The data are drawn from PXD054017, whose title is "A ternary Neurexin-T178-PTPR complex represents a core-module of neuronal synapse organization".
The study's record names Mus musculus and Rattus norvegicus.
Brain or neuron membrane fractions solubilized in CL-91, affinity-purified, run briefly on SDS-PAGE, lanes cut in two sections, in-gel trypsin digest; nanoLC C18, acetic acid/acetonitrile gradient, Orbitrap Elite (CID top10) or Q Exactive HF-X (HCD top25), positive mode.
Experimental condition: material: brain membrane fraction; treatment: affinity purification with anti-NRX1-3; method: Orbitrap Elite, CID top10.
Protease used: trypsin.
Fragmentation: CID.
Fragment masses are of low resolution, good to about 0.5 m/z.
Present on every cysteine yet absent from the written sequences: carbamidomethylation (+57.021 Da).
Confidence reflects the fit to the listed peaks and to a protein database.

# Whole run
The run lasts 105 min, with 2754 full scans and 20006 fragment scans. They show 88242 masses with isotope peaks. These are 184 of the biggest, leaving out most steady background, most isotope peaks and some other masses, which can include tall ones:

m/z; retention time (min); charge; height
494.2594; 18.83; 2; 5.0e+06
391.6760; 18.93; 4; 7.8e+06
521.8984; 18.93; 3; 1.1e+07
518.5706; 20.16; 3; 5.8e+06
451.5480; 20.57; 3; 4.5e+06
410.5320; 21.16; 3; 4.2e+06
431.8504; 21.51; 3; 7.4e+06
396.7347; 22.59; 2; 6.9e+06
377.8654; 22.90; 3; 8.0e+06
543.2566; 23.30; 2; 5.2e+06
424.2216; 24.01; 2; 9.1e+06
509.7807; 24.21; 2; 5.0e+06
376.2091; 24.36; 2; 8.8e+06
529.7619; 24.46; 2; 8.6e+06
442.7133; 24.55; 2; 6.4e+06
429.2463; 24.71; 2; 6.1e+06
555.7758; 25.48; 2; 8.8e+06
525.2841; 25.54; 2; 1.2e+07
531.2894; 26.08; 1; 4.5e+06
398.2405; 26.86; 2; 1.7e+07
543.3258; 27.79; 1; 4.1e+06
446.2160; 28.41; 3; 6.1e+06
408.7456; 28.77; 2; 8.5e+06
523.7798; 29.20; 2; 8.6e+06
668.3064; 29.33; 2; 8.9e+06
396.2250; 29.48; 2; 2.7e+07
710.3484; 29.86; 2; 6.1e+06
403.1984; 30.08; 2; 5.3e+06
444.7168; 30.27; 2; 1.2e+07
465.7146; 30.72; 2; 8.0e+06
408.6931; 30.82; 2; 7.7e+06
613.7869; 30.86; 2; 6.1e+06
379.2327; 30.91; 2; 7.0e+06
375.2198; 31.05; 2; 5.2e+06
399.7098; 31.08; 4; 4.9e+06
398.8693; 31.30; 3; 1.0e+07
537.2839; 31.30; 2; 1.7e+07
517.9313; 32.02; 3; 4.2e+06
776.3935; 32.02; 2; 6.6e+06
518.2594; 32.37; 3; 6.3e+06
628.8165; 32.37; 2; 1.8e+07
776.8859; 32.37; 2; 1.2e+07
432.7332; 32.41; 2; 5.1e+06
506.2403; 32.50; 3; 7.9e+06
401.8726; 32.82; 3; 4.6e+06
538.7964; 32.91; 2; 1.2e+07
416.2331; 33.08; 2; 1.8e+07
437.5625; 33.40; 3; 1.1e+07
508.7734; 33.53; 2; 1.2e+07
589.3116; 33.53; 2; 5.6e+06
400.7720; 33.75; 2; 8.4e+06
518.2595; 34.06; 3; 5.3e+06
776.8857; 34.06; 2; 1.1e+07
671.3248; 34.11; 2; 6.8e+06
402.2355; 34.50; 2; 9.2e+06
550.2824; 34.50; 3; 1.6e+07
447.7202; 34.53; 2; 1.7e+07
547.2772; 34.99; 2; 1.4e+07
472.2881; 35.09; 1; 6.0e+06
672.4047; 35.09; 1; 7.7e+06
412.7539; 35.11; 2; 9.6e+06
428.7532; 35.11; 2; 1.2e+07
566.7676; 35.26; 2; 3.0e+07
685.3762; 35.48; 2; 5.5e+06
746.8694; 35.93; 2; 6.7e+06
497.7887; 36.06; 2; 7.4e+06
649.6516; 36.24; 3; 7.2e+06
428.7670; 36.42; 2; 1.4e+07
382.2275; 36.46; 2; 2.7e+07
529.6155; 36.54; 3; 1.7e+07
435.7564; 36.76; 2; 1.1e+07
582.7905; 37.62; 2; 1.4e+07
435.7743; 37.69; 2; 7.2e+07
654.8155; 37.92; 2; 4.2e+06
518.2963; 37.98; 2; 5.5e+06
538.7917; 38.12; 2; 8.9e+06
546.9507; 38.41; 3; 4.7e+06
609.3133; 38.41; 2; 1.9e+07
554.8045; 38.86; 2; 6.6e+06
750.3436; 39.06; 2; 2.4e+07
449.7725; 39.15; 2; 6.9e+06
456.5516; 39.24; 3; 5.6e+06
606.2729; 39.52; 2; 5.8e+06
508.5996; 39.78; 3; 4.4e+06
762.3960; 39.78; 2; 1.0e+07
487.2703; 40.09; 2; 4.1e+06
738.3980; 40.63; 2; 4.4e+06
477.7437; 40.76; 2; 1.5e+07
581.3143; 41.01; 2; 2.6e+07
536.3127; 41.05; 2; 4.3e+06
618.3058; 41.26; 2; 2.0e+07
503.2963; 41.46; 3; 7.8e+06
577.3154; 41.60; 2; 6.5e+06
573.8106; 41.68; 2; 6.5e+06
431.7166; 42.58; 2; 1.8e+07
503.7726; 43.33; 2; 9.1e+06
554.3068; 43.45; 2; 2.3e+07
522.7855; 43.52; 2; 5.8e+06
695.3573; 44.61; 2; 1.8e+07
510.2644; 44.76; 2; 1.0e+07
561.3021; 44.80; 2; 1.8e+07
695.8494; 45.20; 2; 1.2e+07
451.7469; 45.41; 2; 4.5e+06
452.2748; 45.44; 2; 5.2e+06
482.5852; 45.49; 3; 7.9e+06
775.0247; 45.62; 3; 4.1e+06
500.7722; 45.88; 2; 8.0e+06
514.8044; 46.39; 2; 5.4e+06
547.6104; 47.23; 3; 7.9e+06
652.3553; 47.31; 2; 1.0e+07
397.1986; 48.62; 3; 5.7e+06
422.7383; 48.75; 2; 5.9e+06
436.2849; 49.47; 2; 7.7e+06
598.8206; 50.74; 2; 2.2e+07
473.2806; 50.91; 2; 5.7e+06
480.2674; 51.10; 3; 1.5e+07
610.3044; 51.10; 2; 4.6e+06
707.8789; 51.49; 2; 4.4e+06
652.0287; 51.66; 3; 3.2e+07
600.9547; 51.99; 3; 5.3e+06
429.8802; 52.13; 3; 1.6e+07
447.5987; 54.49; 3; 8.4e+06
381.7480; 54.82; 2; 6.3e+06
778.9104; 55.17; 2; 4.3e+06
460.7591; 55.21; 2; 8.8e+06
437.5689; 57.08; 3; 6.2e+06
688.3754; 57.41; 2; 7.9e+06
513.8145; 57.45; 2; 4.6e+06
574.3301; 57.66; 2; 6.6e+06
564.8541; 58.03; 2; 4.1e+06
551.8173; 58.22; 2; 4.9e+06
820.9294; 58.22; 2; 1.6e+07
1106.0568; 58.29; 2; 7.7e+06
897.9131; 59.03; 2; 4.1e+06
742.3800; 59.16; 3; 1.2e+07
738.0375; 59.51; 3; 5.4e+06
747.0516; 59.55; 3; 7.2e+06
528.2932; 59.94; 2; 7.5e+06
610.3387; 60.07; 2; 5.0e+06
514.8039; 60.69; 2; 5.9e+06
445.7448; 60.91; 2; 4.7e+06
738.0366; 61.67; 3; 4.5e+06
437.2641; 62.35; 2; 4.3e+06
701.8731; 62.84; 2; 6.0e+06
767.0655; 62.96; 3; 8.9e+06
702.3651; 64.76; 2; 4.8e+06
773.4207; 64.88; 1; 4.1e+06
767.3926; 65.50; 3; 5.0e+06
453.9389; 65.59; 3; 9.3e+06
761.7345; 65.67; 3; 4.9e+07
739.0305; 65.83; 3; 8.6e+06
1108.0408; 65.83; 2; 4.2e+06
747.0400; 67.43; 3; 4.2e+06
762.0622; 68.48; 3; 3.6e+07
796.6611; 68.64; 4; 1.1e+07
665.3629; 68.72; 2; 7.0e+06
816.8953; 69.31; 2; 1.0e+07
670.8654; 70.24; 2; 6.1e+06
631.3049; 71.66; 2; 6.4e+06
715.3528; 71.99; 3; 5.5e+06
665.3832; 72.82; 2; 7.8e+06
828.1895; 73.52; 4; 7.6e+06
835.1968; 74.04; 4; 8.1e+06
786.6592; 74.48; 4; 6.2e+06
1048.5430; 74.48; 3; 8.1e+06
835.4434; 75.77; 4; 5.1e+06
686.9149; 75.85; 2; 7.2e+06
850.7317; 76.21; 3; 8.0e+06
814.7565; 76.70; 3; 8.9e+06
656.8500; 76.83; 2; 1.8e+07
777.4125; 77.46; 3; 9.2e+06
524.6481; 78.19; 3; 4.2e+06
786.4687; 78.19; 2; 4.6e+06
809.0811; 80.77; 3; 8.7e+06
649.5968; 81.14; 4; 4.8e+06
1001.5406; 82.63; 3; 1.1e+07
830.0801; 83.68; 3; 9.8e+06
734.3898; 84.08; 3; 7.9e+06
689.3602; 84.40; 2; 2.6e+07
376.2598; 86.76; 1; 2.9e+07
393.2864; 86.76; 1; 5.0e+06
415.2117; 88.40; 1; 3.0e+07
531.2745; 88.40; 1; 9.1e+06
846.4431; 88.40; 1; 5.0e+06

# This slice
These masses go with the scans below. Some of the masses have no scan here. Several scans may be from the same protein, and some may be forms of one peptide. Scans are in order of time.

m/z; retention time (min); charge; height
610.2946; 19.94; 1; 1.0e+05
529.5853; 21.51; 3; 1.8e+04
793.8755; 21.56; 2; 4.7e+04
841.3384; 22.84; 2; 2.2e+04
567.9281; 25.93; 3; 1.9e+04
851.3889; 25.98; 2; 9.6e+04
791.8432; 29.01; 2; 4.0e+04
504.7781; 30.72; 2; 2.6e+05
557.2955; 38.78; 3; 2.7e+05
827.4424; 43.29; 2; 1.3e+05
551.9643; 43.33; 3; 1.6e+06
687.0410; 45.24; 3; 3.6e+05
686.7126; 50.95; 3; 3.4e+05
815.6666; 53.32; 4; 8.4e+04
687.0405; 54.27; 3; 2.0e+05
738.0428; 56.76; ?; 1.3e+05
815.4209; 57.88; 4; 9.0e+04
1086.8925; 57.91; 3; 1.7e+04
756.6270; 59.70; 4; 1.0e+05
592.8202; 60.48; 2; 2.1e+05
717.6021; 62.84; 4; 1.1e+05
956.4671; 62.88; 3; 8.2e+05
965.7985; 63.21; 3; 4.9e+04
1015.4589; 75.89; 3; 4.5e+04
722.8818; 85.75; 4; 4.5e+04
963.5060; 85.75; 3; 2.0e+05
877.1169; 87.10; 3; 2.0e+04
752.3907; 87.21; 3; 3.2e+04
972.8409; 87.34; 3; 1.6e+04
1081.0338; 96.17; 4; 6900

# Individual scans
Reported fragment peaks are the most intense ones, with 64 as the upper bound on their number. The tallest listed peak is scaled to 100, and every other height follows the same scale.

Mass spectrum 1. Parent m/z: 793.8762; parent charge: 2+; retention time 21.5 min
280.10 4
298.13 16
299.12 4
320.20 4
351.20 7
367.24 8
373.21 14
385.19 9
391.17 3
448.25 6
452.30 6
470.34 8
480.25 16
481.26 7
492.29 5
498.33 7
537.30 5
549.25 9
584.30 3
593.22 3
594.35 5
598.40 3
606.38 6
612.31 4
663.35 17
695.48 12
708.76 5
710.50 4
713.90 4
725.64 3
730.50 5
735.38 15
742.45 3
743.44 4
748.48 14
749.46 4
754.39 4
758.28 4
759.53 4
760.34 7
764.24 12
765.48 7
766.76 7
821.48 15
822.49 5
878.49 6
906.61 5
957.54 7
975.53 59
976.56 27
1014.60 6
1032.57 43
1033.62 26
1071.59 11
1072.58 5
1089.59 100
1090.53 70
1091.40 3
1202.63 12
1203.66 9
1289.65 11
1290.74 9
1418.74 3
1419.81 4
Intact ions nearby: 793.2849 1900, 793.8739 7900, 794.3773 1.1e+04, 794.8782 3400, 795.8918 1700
Candidates: {"PAESIGGPGGTGGGGSGGSK": 0.99}
Ion assignments: b3-H2O at 280.10, b3 at 298.13, b4-H2O at 367.24, b4 at 385.19, a5 at 470.34, b5-H2O at 480.25, y6 at 492.29, b5 at 498.33, b6-H2O at 537.30, y7 at 549.25, a7 at 584.30, b7-H2O at 594.35, y8 at 606.38, b7 at 612.31, y9 at 663.35, b9-H2O at 748.48, b9-H2O iso1 at 749.46, y10 at 764.24, y11 at 821.48, y11 iso1 at 822.49, y12 at 878.49, b11-H2O at 906.61, y13-H2O at 957.54, y13 at 975.53, y13 iso1 at 976.56, y14-H2O at 1014.60, y14 at 1032.57, y14 iso1 at 1033.62, y15-H2O at 1071.59, y15 at 1089.59, y15 iso1 at 1090.53, y16 at 1202.63, y16 iso1 at 1203.66, y17 at 1289.65, y17 iso1 at 1290.74, y18 at 1418.74

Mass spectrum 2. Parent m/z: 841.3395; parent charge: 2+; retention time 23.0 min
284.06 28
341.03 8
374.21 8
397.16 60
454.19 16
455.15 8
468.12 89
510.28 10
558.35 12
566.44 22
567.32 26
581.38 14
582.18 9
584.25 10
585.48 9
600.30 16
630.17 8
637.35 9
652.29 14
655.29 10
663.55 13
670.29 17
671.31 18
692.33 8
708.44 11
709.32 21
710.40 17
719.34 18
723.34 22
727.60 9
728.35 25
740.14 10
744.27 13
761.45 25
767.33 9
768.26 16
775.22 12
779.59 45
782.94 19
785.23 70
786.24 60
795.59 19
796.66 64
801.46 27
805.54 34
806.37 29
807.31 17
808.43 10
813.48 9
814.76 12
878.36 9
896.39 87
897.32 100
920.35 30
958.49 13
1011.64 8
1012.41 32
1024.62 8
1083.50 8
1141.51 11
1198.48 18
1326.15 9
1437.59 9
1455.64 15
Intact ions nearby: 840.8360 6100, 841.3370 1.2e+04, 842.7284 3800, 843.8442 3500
Candidates: none found

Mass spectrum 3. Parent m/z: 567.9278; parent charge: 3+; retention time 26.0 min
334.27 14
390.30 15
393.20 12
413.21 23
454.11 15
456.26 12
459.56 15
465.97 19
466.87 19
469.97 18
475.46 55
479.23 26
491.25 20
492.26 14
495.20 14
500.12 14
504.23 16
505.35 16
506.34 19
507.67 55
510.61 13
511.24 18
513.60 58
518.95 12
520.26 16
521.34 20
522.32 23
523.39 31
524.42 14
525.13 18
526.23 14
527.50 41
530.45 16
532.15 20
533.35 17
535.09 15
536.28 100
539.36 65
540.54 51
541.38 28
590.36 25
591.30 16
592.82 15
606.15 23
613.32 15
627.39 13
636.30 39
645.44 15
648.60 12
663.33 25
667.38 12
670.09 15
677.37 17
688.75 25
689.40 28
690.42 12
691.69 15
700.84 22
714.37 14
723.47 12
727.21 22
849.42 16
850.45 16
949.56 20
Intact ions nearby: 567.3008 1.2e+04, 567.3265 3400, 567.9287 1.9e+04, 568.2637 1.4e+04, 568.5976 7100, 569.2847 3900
Compared with scan 1, this peptide measures about 115.02 Da heavier. Shared peaks include scan 1's y8 and y9. Shifted by that mass: scan 1's b3 to 413.21 (b4 here), b4 to 500.12 (b5 here), b5 to 613.32 (b6 here), b7 to 727.21 (b8 here).
Candidates: {"DPAESIGGPGGTGGGGSGGSK": 0.90}
Ion assignments: b4 at 413.21, b11++ at 469.97, b5 at 500.12, b12++ at 520.26, y8 at 606.15, b6 at 613.32, y17++ at 645.44, y9 at 663.33, b8 at 727.21

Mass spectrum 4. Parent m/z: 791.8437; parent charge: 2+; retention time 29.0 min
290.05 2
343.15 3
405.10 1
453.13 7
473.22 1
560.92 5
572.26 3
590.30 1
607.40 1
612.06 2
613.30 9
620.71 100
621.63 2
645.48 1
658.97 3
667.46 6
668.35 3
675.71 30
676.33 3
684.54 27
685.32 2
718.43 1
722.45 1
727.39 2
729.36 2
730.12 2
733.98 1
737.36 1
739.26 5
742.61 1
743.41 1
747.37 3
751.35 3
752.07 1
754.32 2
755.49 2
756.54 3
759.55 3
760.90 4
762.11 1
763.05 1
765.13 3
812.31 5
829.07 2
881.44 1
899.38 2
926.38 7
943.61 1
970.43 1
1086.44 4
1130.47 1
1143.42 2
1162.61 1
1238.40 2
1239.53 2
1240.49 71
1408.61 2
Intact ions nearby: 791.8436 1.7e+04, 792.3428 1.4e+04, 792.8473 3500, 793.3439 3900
Candidates: {"TLQPGCNQACYDR": 0.99}
Ion assignments: b3 at 343.15, y3 at 453.13, y9++ at 572.26, y4 at 613.30, y10++ at 620.71, y11-H2O++ at 675.71, y11++ at 684.54, y6 at 812.31, b8 at 899.38, y7 at 926.38, b9 at 970.43, y8 at 1086.44, b10 at 1130.47, y9 at 1143.42, y10 at 1240.49

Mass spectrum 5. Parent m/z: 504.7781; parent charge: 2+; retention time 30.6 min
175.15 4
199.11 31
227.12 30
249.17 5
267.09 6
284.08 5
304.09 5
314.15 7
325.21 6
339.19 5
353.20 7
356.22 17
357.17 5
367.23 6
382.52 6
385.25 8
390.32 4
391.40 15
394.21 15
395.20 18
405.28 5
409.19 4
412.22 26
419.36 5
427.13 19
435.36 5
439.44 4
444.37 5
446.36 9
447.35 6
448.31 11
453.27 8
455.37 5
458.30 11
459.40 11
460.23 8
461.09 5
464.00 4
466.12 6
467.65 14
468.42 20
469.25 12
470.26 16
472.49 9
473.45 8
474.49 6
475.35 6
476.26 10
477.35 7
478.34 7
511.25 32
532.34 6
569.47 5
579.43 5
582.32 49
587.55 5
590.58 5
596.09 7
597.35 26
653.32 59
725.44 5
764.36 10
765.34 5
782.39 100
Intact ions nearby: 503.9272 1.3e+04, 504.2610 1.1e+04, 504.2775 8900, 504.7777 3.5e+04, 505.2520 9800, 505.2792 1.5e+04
Candidates: {"LLEAAVQQH": 0.99}
Ion assignments: a2 at 199.11, b2 at 227.12, y2-NH3 at 267.09, y2 at 284.08, b3 at 356.22, b3 iso1 at 357.17, y3-H2O at 394.21, y3-NH3 at 395.20, b4-H2O at 409.19, y3 at 412.22, b4 at 427.13, y8++ at 448.31, a5 at 470.26, y4 at 511.25, b6-H2O at 579.43, y5 at 582.32, b6 at 597.35, y6 at 653.32, b7 at 725.44, y7-H2O at 764.36, y7 at 782.39

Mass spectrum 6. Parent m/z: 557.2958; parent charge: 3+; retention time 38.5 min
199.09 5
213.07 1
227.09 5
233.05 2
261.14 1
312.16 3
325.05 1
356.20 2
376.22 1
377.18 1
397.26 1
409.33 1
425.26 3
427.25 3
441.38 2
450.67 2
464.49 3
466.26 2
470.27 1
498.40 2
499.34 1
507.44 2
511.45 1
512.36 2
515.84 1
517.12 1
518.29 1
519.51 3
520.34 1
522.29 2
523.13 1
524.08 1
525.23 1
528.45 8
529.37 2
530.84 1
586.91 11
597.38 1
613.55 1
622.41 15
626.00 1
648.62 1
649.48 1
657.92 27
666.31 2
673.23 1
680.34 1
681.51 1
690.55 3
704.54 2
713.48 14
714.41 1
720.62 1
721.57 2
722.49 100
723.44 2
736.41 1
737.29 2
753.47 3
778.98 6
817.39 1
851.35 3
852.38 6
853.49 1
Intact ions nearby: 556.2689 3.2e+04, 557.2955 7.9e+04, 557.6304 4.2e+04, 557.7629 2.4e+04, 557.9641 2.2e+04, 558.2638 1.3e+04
Candidates: {"LLEAAVQQHSTM[Oxidation]IGR": 0.99}
Ion assignments: a2 at 199.09, b2 at 227.09, y9-H2O++ at 528.45, y10++ at 586.91, y11++ at 622.41, y12++ at 657.92, y13-H2O++ at 713.48, y13++ at 722.49, y14++ at 778.98

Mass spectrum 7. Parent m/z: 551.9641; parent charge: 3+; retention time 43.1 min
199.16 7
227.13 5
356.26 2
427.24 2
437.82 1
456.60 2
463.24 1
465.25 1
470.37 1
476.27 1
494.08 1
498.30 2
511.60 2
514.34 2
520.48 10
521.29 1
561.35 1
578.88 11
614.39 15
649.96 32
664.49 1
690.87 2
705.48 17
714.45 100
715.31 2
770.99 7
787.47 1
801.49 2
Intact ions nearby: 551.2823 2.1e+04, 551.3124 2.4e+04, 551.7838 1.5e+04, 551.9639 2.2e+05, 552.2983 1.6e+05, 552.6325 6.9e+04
Relative to scan 6, the neutral mass is about 16.00 Da lighter. The peaks in common include that scan's b2. Shifted by that mass, divided by the ion's charge: that scan's y10++ to 578.88, y11++ to 614.39, y12++ to 649.96, y13++ to 714.45, y14++ to 770.99.
Candidates: {"LLEAAVQQHSTMIGR": 0.99}
Ion assignments: a2 at 199.16, b2 at 227.13, y14+++ at 514.34, y9-H2O++ at 520.48, y10++ at 578.88, y11++ at 614.39, y12++ at 649.96, y13-H2O++ at 705.48, y13++ at 714.45, y14++ at 770.99

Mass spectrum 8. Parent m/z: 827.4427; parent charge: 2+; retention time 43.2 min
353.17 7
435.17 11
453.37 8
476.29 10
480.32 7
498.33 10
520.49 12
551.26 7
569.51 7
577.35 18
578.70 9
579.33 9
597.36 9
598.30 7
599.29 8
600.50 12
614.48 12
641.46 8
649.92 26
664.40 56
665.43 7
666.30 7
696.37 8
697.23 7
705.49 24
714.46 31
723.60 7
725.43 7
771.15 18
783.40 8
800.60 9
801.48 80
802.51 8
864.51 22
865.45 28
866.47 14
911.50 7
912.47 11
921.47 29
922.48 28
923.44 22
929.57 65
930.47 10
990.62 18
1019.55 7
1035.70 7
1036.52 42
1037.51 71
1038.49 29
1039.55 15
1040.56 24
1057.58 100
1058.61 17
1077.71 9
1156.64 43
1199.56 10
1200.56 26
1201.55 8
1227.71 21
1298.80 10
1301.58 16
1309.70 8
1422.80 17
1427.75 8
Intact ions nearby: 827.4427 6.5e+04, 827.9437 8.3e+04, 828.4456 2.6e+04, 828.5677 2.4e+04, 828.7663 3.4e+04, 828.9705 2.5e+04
Same neutral mass as scan 7, at another charge and at about the same time. Shared peaks include that scan's y11++, y12++, y13++ and y14++.
Candidates: {"LLEAAVQQHSTMIGR": 0.99}
Ion assignments: y4 at 476.29, b5-H2O at 480.32, b5 at 498.33, y9-H2O++ at 520.49, a6 at 569.51, y5 at 577.35, b6 at 597.36, y11++ at 614.48, y12++ at 649.92, y6 at 664.40, y6 iso1 at 665.43, y13++ at 714.46, b7 at 725.43, y14++ at 771.15, y7-H2O at 783.40, y7 at 801.48, y7 iso1 at 802.51, y8-H2O at 911.50, y8-NH3 at 912.47, y8 at 929.57, y8 iso1 at 930.47, b9 at 990.62, y9-NH3 at 1040.56, y9 at 1057.58, y9 iso1 at 1058.61, b10 at 1077.71, y10 at 1156.64, y11 at 1227.71, y12 at 1298.80, b12 at 1309.70, b13 at 1422.80, y13 at 1427.75

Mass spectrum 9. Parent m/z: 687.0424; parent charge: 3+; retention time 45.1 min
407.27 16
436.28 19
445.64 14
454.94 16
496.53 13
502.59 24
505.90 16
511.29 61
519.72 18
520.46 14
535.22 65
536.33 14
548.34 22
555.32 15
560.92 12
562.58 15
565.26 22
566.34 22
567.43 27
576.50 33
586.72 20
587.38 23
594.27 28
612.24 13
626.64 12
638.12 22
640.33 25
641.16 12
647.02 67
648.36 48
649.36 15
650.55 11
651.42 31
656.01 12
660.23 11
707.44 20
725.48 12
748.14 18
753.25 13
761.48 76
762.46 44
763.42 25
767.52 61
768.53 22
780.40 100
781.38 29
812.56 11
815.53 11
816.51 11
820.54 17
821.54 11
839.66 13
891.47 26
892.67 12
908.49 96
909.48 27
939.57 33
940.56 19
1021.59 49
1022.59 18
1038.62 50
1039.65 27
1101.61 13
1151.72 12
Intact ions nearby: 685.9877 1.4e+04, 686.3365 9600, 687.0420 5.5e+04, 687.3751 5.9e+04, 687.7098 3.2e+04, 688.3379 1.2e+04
Candidates: {"KLQNAIVN[Deamidated]GVLQNTETTSK": 0.95}
Ion assignments: y4 at 436.28, y8++ at 454.94, y9++ at 511.29, b5 at 555.32, y10++ at 560.92, y5 at 565.26, b11++ at 576.50, b12++ at 640.33, y12++ at 647.02, y6-H2O at 648.36, b6-NH3 at 651.42, b14++ at 748.14, y14++ at 753.25, b7 at 767.52, b7 iso1 at 768.53, y7 at 780.40, y7 iso1 at 781.38, b15++ at 812.56, y8-NH3 at 891.47, y8 at 908.49, b9 at 939.57, b9 iso1 at 940.56, y9 at 1021.59, y9 iso1 at 1022.59, b10 at 1038.62, b10 iso1 at 1039.65, b11 at 1151.72

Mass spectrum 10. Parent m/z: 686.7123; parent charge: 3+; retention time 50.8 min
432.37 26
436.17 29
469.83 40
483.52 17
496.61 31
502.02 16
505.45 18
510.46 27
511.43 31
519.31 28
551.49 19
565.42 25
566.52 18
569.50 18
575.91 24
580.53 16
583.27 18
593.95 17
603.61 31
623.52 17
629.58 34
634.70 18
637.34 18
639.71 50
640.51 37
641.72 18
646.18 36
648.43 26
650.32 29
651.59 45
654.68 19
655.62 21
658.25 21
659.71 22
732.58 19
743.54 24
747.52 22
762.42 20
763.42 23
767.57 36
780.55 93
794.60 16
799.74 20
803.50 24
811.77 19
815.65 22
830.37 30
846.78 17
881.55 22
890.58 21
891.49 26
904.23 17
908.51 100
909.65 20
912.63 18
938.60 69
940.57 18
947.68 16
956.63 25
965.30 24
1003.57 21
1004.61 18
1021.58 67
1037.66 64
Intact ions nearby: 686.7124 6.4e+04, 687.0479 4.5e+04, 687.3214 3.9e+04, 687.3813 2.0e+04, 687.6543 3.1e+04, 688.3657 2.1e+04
Against scan 9, the neutral mass is about 0.99 Da lighter. The peaks in common include scan 9's b7, y5, y7, y8, y9 and y9++.
Candidates: {"KLQNAIVNGVLQNTETTSK": 0.99}
Ion assignments: b9++ at 469.83, y9++ at 511.43, b10++ at 519.31, y5 at 565.42, b11++ at 575.91, b12++ at 639.71, y12++ at 646.18, y6-H2O at 648.43, b14++ at 747.52, y7-H2O at 762.42, y7-NH3 at 763.42, b7 at 767.57, y7 at 780.55, b8 at 881.55, y8-NH3 at 891.49, y8 at 908.51, y8 iso1 at 909.65, b9 at 938.60, b18++ or y18-H2O++ at 956.63, y9 at 1021.58, b10 at 1037.66

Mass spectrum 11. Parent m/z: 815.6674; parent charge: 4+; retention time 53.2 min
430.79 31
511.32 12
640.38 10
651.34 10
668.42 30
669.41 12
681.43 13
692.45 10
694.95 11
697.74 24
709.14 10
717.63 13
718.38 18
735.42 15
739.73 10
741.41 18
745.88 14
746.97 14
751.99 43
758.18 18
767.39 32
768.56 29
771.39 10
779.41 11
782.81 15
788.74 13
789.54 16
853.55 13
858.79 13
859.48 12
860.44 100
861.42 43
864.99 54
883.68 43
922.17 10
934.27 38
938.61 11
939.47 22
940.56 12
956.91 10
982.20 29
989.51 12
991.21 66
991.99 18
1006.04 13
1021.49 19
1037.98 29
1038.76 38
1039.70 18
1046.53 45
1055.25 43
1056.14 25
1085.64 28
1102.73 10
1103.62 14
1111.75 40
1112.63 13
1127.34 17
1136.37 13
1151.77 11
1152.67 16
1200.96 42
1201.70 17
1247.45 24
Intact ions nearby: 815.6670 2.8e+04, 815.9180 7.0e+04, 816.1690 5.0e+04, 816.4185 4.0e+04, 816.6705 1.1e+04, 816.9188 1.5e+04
Against scan 9, the neutral mass is about 1200.54 Da heavier. Shared peaks include that scan's b7, b9 and b11. Moved by the same mass, divided by the ion's charge: scan 9's y8++ to 1055.25 (y18++ here), y9++ to 1111.75 (y19++ here), y12++ to 1247.45 (y22++ here).
Candidates: {"KLQNAIVN[Deamidated]GVLQNTETTSKETEPDCLEVK": 0.85}
Ion assignments: y7++ at 430.79, b12++ or a6 at 640.38, b6-NH3 at 651.34, b6 at 668.42, b6 iso1 at 669.41, b7 at 767.39, y7 at 860.44, y7 iso1 at 861.42, y23+++ at 864.99, y15++ at 883.68, y16++ at 934.27, b9 at 939.47, b9 iso1 at 940.56, y8 at 989.51, y17++ at 991.21, b10-NH3 or b19++ at 1021.49, b10 or b28+++ at 1038.76, y18++ at 1055.25, b20++ at 1085.64, y19++ at 1111.75, b21++ at 1136.37, b11 at 1151.77, b22++ at 1200.96, y22++ at 1247.45

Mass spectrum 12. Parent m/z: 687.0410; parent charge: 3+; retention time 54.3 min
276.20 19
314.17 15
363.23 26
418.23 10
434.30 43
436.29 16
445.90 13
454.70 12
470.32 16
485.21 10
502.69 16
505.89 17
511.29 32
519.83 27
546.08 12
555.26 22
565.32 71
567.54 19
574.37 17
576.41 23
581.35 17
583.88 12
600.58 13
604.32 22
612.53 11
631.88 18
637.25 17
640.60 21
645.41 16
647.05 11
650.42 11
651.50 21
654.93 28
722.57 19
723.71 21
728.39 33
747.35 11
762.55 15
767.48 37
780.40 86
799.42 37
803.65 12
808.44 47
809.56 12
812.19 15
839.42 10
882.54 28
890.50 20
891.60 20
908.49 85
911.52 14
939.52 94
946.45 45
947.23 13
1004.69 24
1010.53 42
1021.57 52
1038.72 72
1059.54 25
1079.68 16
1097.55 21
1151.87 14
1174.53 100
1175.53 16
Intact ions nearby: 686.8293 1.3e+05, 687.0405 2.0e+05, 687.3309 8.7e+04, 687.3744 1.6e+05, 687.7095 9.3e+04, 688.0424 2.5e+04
Same precursor as scan 9, but 9 min later. Shared peaks include that scan's b12++, y4, y5, y7, y8, y9, y9++ and y12++.
Candidates: {"KLQNAIVN[Deamidated]GVLQNTETTSK": 0.98}
Ion assignments: y4-H2O at 418.23, y4 at 436.29, b9++ at 470.32, y9++ at 511.29, b10++ at 519.83, b5 at 555.26, y5 at 565.32, b11-H2O++ at 567.54, b11++ at 576.41, b12++ at 640.60, y12++ at 647.05, b6-H2O at 650.42, b7 at 767.48, y7 at 780.40, b15-H2O++ at 803.65, b8 at 882.54, y8-H2O at 890.50, y8 at 908.49, b9 at 939.52, y9 at 1021.57, b10 at 1038.72

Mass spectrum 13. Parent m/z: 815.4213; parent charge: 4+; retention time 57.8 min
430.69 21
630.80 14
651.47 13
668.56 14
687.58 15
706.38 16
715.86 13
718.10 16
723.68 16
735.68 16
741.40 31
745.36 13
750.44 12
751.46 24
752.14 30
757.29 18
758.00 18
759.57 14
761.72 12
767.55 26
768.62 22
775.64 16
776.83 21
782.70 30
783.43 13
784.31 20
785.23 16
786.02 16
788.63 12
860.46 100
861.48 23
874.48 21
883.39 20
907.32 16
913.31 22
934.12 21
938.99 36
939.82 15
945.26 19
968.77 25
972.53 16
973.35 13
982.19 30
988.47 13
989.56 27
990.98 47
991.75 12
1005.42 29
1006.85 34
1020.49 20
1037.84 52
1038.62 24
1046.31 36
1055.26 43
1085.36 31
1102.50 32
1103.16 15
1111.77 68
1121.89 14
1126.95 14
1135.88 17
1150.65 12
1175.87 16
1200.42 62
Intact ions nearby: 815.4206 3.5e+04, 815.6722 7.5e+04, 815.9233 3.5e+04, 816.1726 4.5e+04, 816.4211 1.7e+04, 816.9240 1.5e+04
Compared with scan 11, the neutral mass is about 0.98 Da lighter. Shared peaks include that scan's b20++, b21++, y7, y8, y16++, y17++, y18++ and y19++.
Candidates: {"KLQNAIVNGVLQNTETTSKETEPDCLEVK": 0.99}
Ion assignments: b6-NH3 at 651.47, b6 at 668.56, y19+++ at 741.40, b7 at 767.55, y7 at 860.46, y7 iso1 at 861.48, b17++ at 913.31, y16++ at 934.12, y8-NH3 at 972.53, y8-NH3 iso1 at 973.35, y8 at 989.56, y17++ at 990.98, y27+++ at 1006.85, y18++ at 1055.26, b20++ at 1085.36, y19++ at 1111.77, b21++ at 1135.88, b22++ at 1200.42

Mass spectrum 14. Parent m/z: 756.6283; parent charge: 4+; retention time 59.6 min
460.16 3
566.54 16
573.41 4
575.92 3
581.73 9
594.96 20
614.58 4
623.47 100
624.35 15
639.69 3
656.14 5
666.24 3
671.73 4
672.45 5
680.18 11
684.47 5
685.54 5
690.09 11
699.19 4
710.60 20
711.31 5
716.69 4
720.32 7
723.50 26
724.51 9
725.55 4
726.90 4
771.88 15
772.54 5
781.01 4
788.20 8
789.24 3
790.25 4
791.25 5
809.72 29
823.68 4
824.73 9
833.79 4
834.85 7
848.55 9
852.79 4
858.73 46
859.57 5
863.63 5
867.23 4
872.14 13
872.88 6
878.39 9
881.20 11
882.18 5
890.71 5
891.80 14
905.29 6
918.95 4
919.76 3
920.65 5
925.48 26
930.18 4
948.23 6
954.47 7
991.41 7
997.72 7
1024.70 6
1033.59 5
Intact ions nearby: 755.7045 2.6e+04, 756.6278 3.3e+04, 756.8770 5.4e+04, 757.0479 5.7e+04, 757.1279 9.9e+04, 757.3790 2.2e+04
Candidates: {"YSTVFLALDRDPAESIGGPGGTGGGGSGGSKR": 0.99}
Ion assignments: y14++ at 566.54, y21+++ at 581.73, y15++ at 594.96, y16++ at 623.47, y17++ at 680.18, b12++ at 690.09, y24+++ at 710.60, b6 at 711.31, y18++ at 723.50, y26+++ at 771.88, y19++ at 788.20, y27+++ at 809.72, y28+++ at 858.73, y21++ at 872.14, b16-H2O++ at 881.20, y29+++ at 891.80, y30+++ at 925.48

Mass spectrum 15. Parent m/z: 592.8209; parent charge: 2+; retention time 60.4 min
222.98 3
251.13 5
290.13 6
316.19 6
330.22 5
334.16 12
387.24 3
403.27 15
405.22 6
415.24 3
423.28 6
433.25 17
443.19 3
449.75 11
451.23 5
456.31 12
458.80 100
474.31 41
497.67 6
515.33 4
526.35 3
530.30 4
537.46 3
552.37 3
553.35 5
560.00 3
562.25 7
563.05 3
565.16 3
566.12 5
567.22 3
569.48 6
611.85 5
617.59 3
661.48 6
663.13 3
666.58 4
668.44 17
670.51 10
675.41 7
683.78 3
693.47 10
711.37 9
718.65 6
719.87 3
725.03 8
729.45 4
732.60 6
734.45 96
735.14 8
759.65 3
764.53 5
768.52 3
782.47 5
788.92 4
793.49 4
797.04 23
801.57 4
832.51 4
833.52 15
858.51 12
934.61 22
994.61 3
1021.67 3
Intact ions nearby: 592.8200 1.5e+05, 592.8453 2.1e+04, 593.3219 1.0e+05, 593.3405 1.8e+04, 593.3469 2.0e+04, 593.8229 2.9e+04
Candidates: {"YSTVFLALDR": 0.99}
Ion assignments: b2 at 251.13, y2 at 290.13, b3-H2O at 334.16, y3 at 403.27, a4 at 423.28, b4-H2O at 433.25, b4 at 451.23, y4-H2O at 456.31, y8-H2O++ at 458.80, y4 at 474.31, b6-H2O at 693.47, b6 at 711.37, y6 at 734.45, b7 at 782.47, y7 at 833.52, y8 at 934.61, y9 at 1021.67

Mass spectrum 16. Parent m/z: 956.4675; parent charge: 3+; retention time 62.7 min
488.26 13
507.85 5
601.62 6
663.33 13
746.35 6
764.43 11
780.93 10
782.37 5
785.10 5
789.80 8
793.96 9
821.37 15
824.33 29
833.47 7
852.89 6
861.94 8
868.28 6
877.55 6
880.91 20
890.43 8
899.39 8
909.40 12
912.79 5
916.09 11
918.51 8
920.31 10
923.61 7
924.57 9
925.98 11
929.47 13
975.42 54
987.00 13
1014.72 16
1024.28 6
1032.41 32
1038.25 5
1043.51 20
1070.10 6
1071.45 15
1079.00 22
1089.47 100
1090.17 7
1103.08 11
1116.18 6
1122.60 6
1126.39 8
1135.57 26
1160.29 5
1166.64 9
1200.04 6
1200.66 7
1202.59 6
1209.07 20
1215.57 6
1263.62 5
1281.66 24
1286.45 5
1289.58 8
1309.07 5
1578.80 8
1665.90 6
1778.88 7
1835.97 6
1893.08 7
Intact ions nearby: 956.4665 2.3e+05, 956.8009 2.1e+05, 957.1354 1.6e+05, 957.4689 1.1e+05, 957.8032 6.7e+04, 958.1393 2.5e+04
Compared with scan 3, the neutral mass is about 1165.62 Da heavier. Recurring here: scan 3's y9. Moved by the same mass, divided by the ion's charge: scan 3's b4 to 1578.80 (b14 here), b5 to 1665.90 (b15 here), b6 to 1778.88 (b16 here), b8 to 1893.08 (b18 here), b12++ to 1103.08 (b22++ here).
Candidates: {"YSTVFLALDRDPAESIGGPGGTGGGGSGGSK": 0.99}
Ion assignments: y13++ at 488.26, y9 at 663.33, y10-H2O at 746.35, y10 or b7-H2O at 764.43, b14-H2O++ at 780.93, b7 at 782.37, b14++ at 789.80, y20++ at 793.96, y11 at 821.37, b15-H2O++ at 824.33, b15++ at 833.47, b8-H2O at 877.55, b16-H2O++ at 880.91, b16++ at 890.43, b17-H2O++ at 909.40, b17++ at 918.51, y22++ at 929.47, y13 at 975.42, b20++ at 1024.28, y14 at 1032.41, y24++ or b21-H2O++ at 1043.51, y25-H2O++ at 1070.10, y15-H2O at 1071.45, y25++ at 1079.00, y15 at 1089.47, b22++ at 1103.08, b23-H2O++ at 1122.60, y26++ at 1135.57, b24++ at 1160.29, b10 at 1166.64, y27-H2O++ at 1200.04, y16 at 1202.59, y27++ at 1209.07, b11-H2O at 1263.62, b11 at 1281.66, y17 at 1289.58, b14 at 1578.80, b15 at 1665.90, b16 at 1778.88, b17 at 1835.97, b18 at 1893.08

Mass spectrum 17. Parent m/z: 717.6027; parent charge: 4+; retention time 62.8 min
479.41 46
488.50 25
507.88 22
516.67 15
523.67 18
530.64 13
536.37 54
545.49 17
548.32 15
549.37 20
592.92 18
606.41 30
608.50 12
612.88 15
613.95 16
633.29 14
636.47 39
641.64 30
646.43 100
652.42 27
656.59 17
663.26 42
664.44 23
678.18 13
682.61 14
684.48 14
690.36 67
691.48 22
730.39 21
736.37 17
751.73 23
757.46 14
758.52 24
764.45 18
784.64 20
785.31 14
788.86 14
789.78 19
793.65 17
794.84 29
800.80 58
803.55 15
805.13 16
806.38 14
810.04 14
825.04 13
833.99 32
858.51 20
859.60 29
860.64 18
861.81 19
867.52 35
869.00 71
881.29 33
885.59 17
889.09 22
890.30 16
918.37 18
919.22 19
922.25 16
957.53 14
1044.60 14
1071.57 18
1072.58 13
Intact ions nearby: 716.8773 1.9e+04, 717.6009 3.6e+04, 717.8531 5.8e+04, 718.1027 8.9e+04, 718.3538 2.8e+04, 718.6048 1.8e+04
Compared with scan 1, the neutral mass is about 1280.64 Da heavier. Shared peaks include scan 1's y7, y8, y9 and y10.
Candidates: {"YSTVFLALDRDPAESIGGPGGTGGGGSGGSK": 0.90}
Ion assignments: y15++ at 545.49, y7 at 549.37, y8 at 606.41, b11++ at 641.64, y9 at 663.26, y9 iso1 at 664.44, y10 at 764.45

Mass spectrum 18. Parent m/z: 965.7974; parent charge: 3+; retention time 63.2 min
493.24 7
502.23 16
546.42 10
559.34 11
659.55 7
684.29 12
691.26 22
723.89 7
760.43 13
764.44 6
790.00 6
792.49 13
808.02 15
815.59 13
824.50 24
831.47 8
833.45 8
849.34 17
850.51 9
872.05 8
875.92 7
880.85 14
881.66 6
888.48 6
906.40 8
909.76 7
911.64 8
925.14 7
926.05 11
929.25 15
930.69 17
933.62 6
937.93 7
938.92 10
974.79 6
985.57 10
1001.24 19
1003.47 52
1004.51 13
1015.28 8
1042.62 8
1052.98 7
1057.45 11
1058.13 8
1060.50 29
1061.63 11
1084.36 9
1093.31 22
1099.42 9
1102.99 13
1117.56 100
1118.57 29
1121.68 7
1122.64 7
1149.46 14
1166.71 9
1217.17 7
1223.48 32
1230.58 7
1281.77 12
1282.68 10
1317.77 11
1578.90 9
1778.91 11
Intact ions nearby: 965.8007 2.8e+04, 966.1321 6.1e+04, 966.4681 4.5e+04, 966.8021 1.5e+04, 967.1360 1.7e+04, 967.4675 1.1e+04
Candidates: {"YSTVFLALDRDPAESIGGPGGTGGGGS[Formyl]GGSK": 0.45, "YSTVFLALDRDPAESIGGPGGTGGGGSGGS[Formyl]K": 0.45}
Ion assignments (best match): y6-H2O or y13++ at 502.23, y15++ or y7-H2O at 559.34, y17++ at 659.55, y9 at 691.26, y18++ at 723.89, b7-H2O at 764.44, b14++ at 790.00, y10 at 792.49, y20++ at 808.02, b15-H2O++ at 824.50, y11-H2O at 831.47, b15++ at 833.45, y11 at 849.34, y11 iso1 at 850.51, y12-H2O at 888.48, y12 at 906.40, y30+++ at 911.64, b18-H2O++ at 937.93, y13-H2O at 985.57, y23++ at 1001.24, y13 at 1003.47, y13 iso1 at 1004.51, y14-H2O at 1042.62, y24++ at 1057.45, y14 at 1060.50, y14 iso1 at 1061.63, y25++ at 1093.31, b22++ at 1102.99, y15 at 1117.56, y15 iso1 at 1118.57, b23-H2O++ at 1122.64, y26++ or b10-NH3 at 1149.46, b10 at 1166.71, b26++ at 1217.17, y27++ at 1223.48, y16 at 1230.58, b11 at 1281.77, b11 iso1 at 1282.68, y17 at 1317.77, b14 at 1578.90, b16 at 1778.91

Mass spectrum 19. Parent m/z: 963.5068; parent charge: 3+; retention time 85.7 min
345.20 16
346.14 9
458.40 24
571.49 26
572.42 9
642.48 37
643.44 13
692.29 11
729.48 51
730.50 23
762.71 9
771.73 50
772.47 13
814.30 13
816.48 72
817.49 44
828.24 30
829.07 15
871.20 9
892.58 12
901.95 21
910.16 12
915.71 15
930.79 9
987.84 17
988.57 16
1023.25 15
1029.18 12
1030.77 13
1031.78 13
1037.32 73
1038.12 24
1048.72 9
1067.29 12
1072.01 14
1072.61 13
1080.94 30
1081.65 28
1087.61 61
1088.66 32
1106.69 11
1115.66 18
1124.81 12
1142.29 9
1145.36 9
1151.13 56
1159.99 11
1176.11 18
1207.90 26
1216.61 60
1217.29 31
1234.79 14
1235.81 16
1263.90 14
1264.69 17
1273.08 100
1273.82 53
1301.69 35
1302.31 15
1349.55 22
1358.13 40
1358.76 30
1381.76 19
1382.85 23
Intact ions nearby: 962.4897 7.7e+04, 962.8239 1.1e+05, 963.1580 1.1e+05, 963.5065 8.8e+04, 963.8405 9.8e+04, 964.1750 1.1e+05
Candidates: {"SEAAMTVLSGHVVVCIFGDVSSALIGLR": 0.99}
Ion assignments: y3 at 345.20, y4 at 458.40, y5 at 571.49, y5 iso1 at 572.42, y6 at 642.48, y6 iso1 at 643.44, y7 at 729.48, y7 iso1 at 730.50, b15++ at 771.73, y8 at 816.48, y8 iso1 at 817.49, b16++ at 828.24, b17-H2O++ at 892.58, b17++ at 901.95, y9 at 915.71, b19++ at 987.84, b20++ at 1037.32, y11 at 1087.61, y11 iso1 at 1088.66, y12 at 1234.79, b25-H2O++ at 1263.90, b13-H2O at 1264.69, b25++ at 1273.08, b27++ at 1358.13, b14 at 1381.76

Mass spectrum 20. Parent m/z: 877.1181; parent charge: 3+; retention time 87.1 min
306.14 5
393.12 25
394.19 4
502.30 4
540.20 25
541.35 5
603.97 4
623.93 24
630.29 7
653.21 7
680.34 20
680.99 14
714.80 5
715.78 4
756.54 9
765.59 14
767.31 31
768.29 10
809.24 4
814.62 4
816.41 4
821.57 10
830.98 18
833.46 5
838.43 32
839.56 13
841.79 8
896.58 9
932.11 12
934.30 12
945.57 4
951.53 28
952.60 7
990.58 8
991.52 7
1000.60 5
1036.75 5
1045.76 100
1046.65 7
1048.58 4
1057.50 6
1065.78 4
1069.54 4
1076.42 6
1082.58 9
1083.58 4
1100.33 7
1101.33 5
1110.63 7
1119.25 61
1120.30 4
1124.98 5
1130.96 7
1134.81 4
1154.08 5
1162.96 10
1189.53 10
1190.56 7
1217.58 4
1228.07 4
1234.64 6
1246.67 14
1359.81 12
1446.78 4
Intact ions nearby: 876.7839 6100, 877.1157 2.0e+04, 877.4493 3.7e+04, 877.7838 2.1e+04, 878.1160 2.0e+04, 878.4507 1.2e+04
Candidates: {"LGFIAQSCLAQGLSTMLANLFSMR": 0.99}
Ion assignments: y2 at 306.14, y3 at 393.12, y3 iso1 at 394.19, b5 at 502.30, y4 at 540.20, y4 iso1 at 541.35, b12++ at 623.93, b6 at 630.29, y5 at 653.21, b13++ at 680.34, b15-H2O++ at 765.59, y6 at 767.31, y6 iso1 at 768.29, b16-H2O++ at 830.98, y7 at 838.43, y7 iso1 at 839.56, b17++ at 896.58, b18++ at 932.11, y8 at 951.53, y8 iso1 at 952.60, b9 at 990.58, y18++ at 1000.60, b20++ at 1045.76, y9 at 1082.58, y9 iso1 at 1083.58, y20++ at 1100.33, b21++ at 1119.25, b22++ at 1162.96, b11 at 1189.53, b11 iso1 at 1190.56, b23++ at 1228.07, b12 at 1246.67, b13 at 1359.81, b14 at 1446.78

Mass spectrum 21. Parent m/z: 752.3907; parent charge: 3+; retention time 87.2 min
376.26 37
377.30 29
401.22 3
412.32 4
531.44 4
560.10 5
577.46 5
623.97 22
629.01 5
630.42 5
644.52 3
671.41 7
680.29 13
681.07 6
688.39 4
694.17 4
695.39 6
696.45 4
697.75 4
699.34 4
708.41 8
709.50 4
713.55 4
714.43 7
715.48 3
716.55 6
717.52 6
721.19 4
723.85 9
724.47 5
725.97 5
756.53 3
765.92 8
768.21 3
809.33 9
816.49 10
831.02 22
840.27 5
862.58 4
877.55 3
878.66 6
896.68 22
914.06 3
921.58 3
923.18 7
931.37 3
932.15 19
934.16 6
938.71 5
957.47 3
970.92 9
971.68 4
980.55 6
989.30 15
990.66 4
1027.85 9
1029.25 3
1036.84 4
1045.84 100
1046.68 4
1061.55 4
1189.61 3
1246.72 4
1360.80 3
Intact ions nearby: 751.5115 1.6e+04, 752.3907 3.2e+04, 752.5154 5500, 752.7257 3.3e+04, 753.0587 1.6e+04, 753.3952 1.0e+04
Relative to scan 20, the neutral mass is about 374.18 Da lighter. The peaks in common include scan 20's b6, b9, b11, b12, b12++, b13++, b18++ and b20++. Shifted by that mass: that scan's y8 to 577.46 (y5 here), y9 to 708.41 (y6 here).
Candidates: {"LGFIAQSCLAQGLSTMLANLF": 0.99}
Ion assignments: y3-NH3 at 376.26, b10++ at 531.44, y5 at 577.46, b12++ at 623.97, b6 at 630.42, b13++ at 680.29, y6 at 708.41, y6 iso1 at 709.50, b7 at 717.52, b14++ at 723.85, y7 at 809.33, b16-H2O++ at 831.02, b8 at 877.55, b17++ or y8 at 896.68, b18++ at 932.15, b19++ at 989.30, b9 at 990.66, b20++ at 1045.84, b10 at 1061.55, b11 at 1189.61, b12 at 1246.72

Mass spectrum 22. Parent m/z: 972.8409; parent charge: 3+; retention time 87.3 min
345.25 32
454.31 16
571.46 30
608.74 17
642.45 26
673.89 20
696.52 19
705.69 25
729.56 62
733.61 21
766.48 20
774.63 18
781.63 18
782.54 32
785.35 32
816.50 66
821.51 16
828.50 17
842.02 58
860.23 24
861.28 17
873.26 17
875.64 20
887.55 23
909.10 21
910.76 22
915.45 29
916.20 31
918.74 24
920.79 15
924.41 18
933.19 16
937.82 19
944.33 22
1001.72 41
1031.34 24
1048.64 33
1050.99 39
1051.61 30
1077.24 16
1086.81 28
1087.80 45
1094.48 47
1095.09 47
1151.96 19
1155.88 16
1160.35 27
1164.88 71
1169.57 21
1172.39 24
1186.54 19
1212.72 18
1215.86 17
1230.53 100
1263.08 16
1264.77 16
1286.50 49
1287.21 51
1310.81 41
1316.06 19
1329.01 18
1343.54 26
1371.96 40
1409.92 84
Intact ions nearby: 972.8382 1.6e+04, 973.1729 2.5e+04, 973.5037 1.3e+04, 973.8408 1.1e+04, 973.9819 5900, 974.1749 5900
Candidates: {"S[Formyl]EAAMTVLSGHVVVCIFGDVSSALIGLR": 0.30, "SEAAMTVLS[Formyl]GHVVVCIFGDVSSALIGLR": 0.25, "SEAAMT[Formyl]VLSGHVVVCIFGDVSSALIGLR": 0.15, "[Formyl]-SEAAMTVLSGHVVVCIFGDVSSALIGLR": 0.15}
Ion assignments (best match): y3 at 345.25, y5 at 571.46, y6 at 642.45, b14-H2O++ or y20+++ at 696.52, b14++ at 705.69, y7 at 729.56, b15++ at 785.35, y8 at 816.50, b16++ at 842.02, y9 or b17++ at 915.45, b18++ at 944.33, b19++ at 1001.72, b20++ at 1050.99, y11 at 1087.80, b21++ or b11-H2O at 1094.48, b23-H2O++ at 1164.88, b24++ at 1230.53, b25++ at 1286.50, b13 at 1310.81, b27++ at 1371.96, b14 at 1409.92

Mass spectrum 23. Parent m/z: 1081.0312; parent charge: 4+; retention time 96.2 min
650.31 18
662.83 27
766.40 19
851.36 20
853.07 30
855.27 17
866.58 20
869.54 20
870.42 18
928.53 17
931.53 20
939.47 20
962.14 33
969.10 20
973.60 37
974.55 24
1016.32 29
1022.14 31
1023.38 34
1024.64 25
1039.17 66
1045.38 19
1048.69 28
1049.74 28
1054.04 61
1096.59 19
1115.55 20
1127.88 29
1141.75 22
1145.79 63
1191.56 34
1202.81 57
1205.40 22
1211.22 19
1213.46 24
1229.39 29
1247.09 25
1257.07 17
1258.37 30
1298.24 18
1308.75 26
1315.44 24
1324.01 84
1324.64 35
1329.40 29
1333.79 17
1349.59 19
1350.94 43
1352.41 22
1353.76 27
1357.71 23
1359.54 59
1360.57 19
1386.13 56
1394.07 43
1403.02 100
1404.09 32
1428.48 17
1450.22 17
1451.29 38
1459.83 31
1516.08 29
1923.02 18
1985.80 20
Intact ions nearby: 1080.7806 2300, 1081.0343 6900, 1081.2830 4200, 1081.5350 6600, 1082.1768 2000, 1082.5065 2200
Candidates: {"AVNINLCDMCVILSADQNNIDDTSLQDKECILASLNIK": 0.90}
Ion assignments: y20++ at 1145.79, b10 at 1191.56, y21++ at 1202.81, y23-H2O++ at 1315.44, y23++ at 1324.64, b26++ or y26++ at 1459.83

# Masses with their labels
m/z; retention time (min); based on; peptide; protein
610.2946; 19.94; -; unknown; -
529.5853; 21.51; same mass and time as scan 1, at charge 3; PAESIGGPGGTGGGGSGGSK; Gjd2
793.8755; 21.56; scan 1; PAESIGGPGGTGGGGSGGSK; Gjd2
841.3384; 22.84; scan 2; unknown; -
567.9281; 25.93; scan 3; DPAESIGGPGGTGGGGSGGSK; Gjd2
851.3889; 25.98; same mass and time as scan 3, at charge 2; DPAESIGGPGGTGGGGSGGSK; Gjd2
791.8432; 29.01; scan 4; TLQPGCNQACYDR; Gjd2
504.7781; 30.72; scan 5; LLEAAVQQH; Gjd2
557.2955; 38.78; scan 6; LLEAAVQQHSTM[Oxidation]IGR; Gjd2
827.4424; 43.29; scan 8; LLEAAVQQHSTMIGR; Gjd2
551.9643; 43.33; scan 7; LLEAAVQQHSTMIGR; Gjd2
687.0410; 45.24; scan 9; KLQNAIVN[Deamidated]GVLQNTETTSK; Gjd2
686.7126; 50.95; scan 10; KLQNAIVNGVLQNTETTSK; Gjd2
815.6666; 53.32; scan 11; KLQNAIVN[Deamidated]GVLQNTETTSKETEPDCLEVK; Gjd2
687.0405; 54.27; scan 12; KLQNAIVN[Deamidated]GVLQNTETTSK; Gjd2
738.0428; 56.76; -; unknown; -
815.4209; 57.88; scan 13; KLQNAIVNGVLQNTETTSKETEPDCLEVK; Gjd2
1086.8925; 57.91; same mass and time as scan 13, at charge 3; KLQNAIVNGVLQNTETTSKETEPDCLEVK; Gjd2
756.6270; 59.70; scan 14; YSTVFLALDRDPAESIGGPGGTGGGGSGGSKR; Gjd2
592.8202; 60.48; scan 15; YSTVFLALDR; Gjd2
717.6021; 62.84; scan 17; YSTVFLALDRDPAESIGGPGGTGGGGSGGSK; Gjd2
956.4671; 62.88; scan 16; YSTVFLALDRDPAESIGGPGGTGGGGSGGSK; Gjd2
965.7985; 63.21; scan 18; YSTVFLALDRDPAESIGGPGGTGGGGS[Formyl]GGSK (site uncertain); Gjd2
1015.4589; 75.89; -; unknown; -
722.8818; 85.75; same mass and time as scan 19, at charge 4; SEAAMTVLSGHVVVCIFGDVSSALIGLR; Kcnma1
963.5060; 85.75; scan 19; SEAAMTVLSGHVVVCIFGDVSSALIGLR; Kcnma1
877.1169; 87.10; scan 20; LGFIAQSCLAQGLSTMLANLFSMR; Kcnma1
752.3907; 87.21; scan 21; LGFIAQSCLAQGLSTMLANLF; Kcnma1
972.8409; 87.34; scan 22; S[Formyl]EAAMTVLSGHVVVCIFGDVSSALIGLR (site uncertain); Kcnma1
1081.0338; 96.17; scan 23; AVNINLCDMCVILSADQNNIDDTSLQDKECILASLNIK; Kcnma1 (or a close relative)

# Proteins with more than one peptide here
- Scans 1, 3, 4, 5, 6, 7, 8, 9, 10, 11, 12, 13, 14, 15, 16, 17 and 18: 10 peptides of Gap junction delta-2 protein (Gjd2, O54851). These scans cover residues 10-24, 57-69, 109-140 and 144-172 of its 321 residues.
- Scans 19, 20, 21, 22 and 23: 4 peptides of Calcium-activated potassium channel subunit alpha-1 (Kcnma1, Q08460). These scans cover residues 556-579, 777-804 and 860-897 of its 1209 residues. 1 of the peptides could also come from a close relative.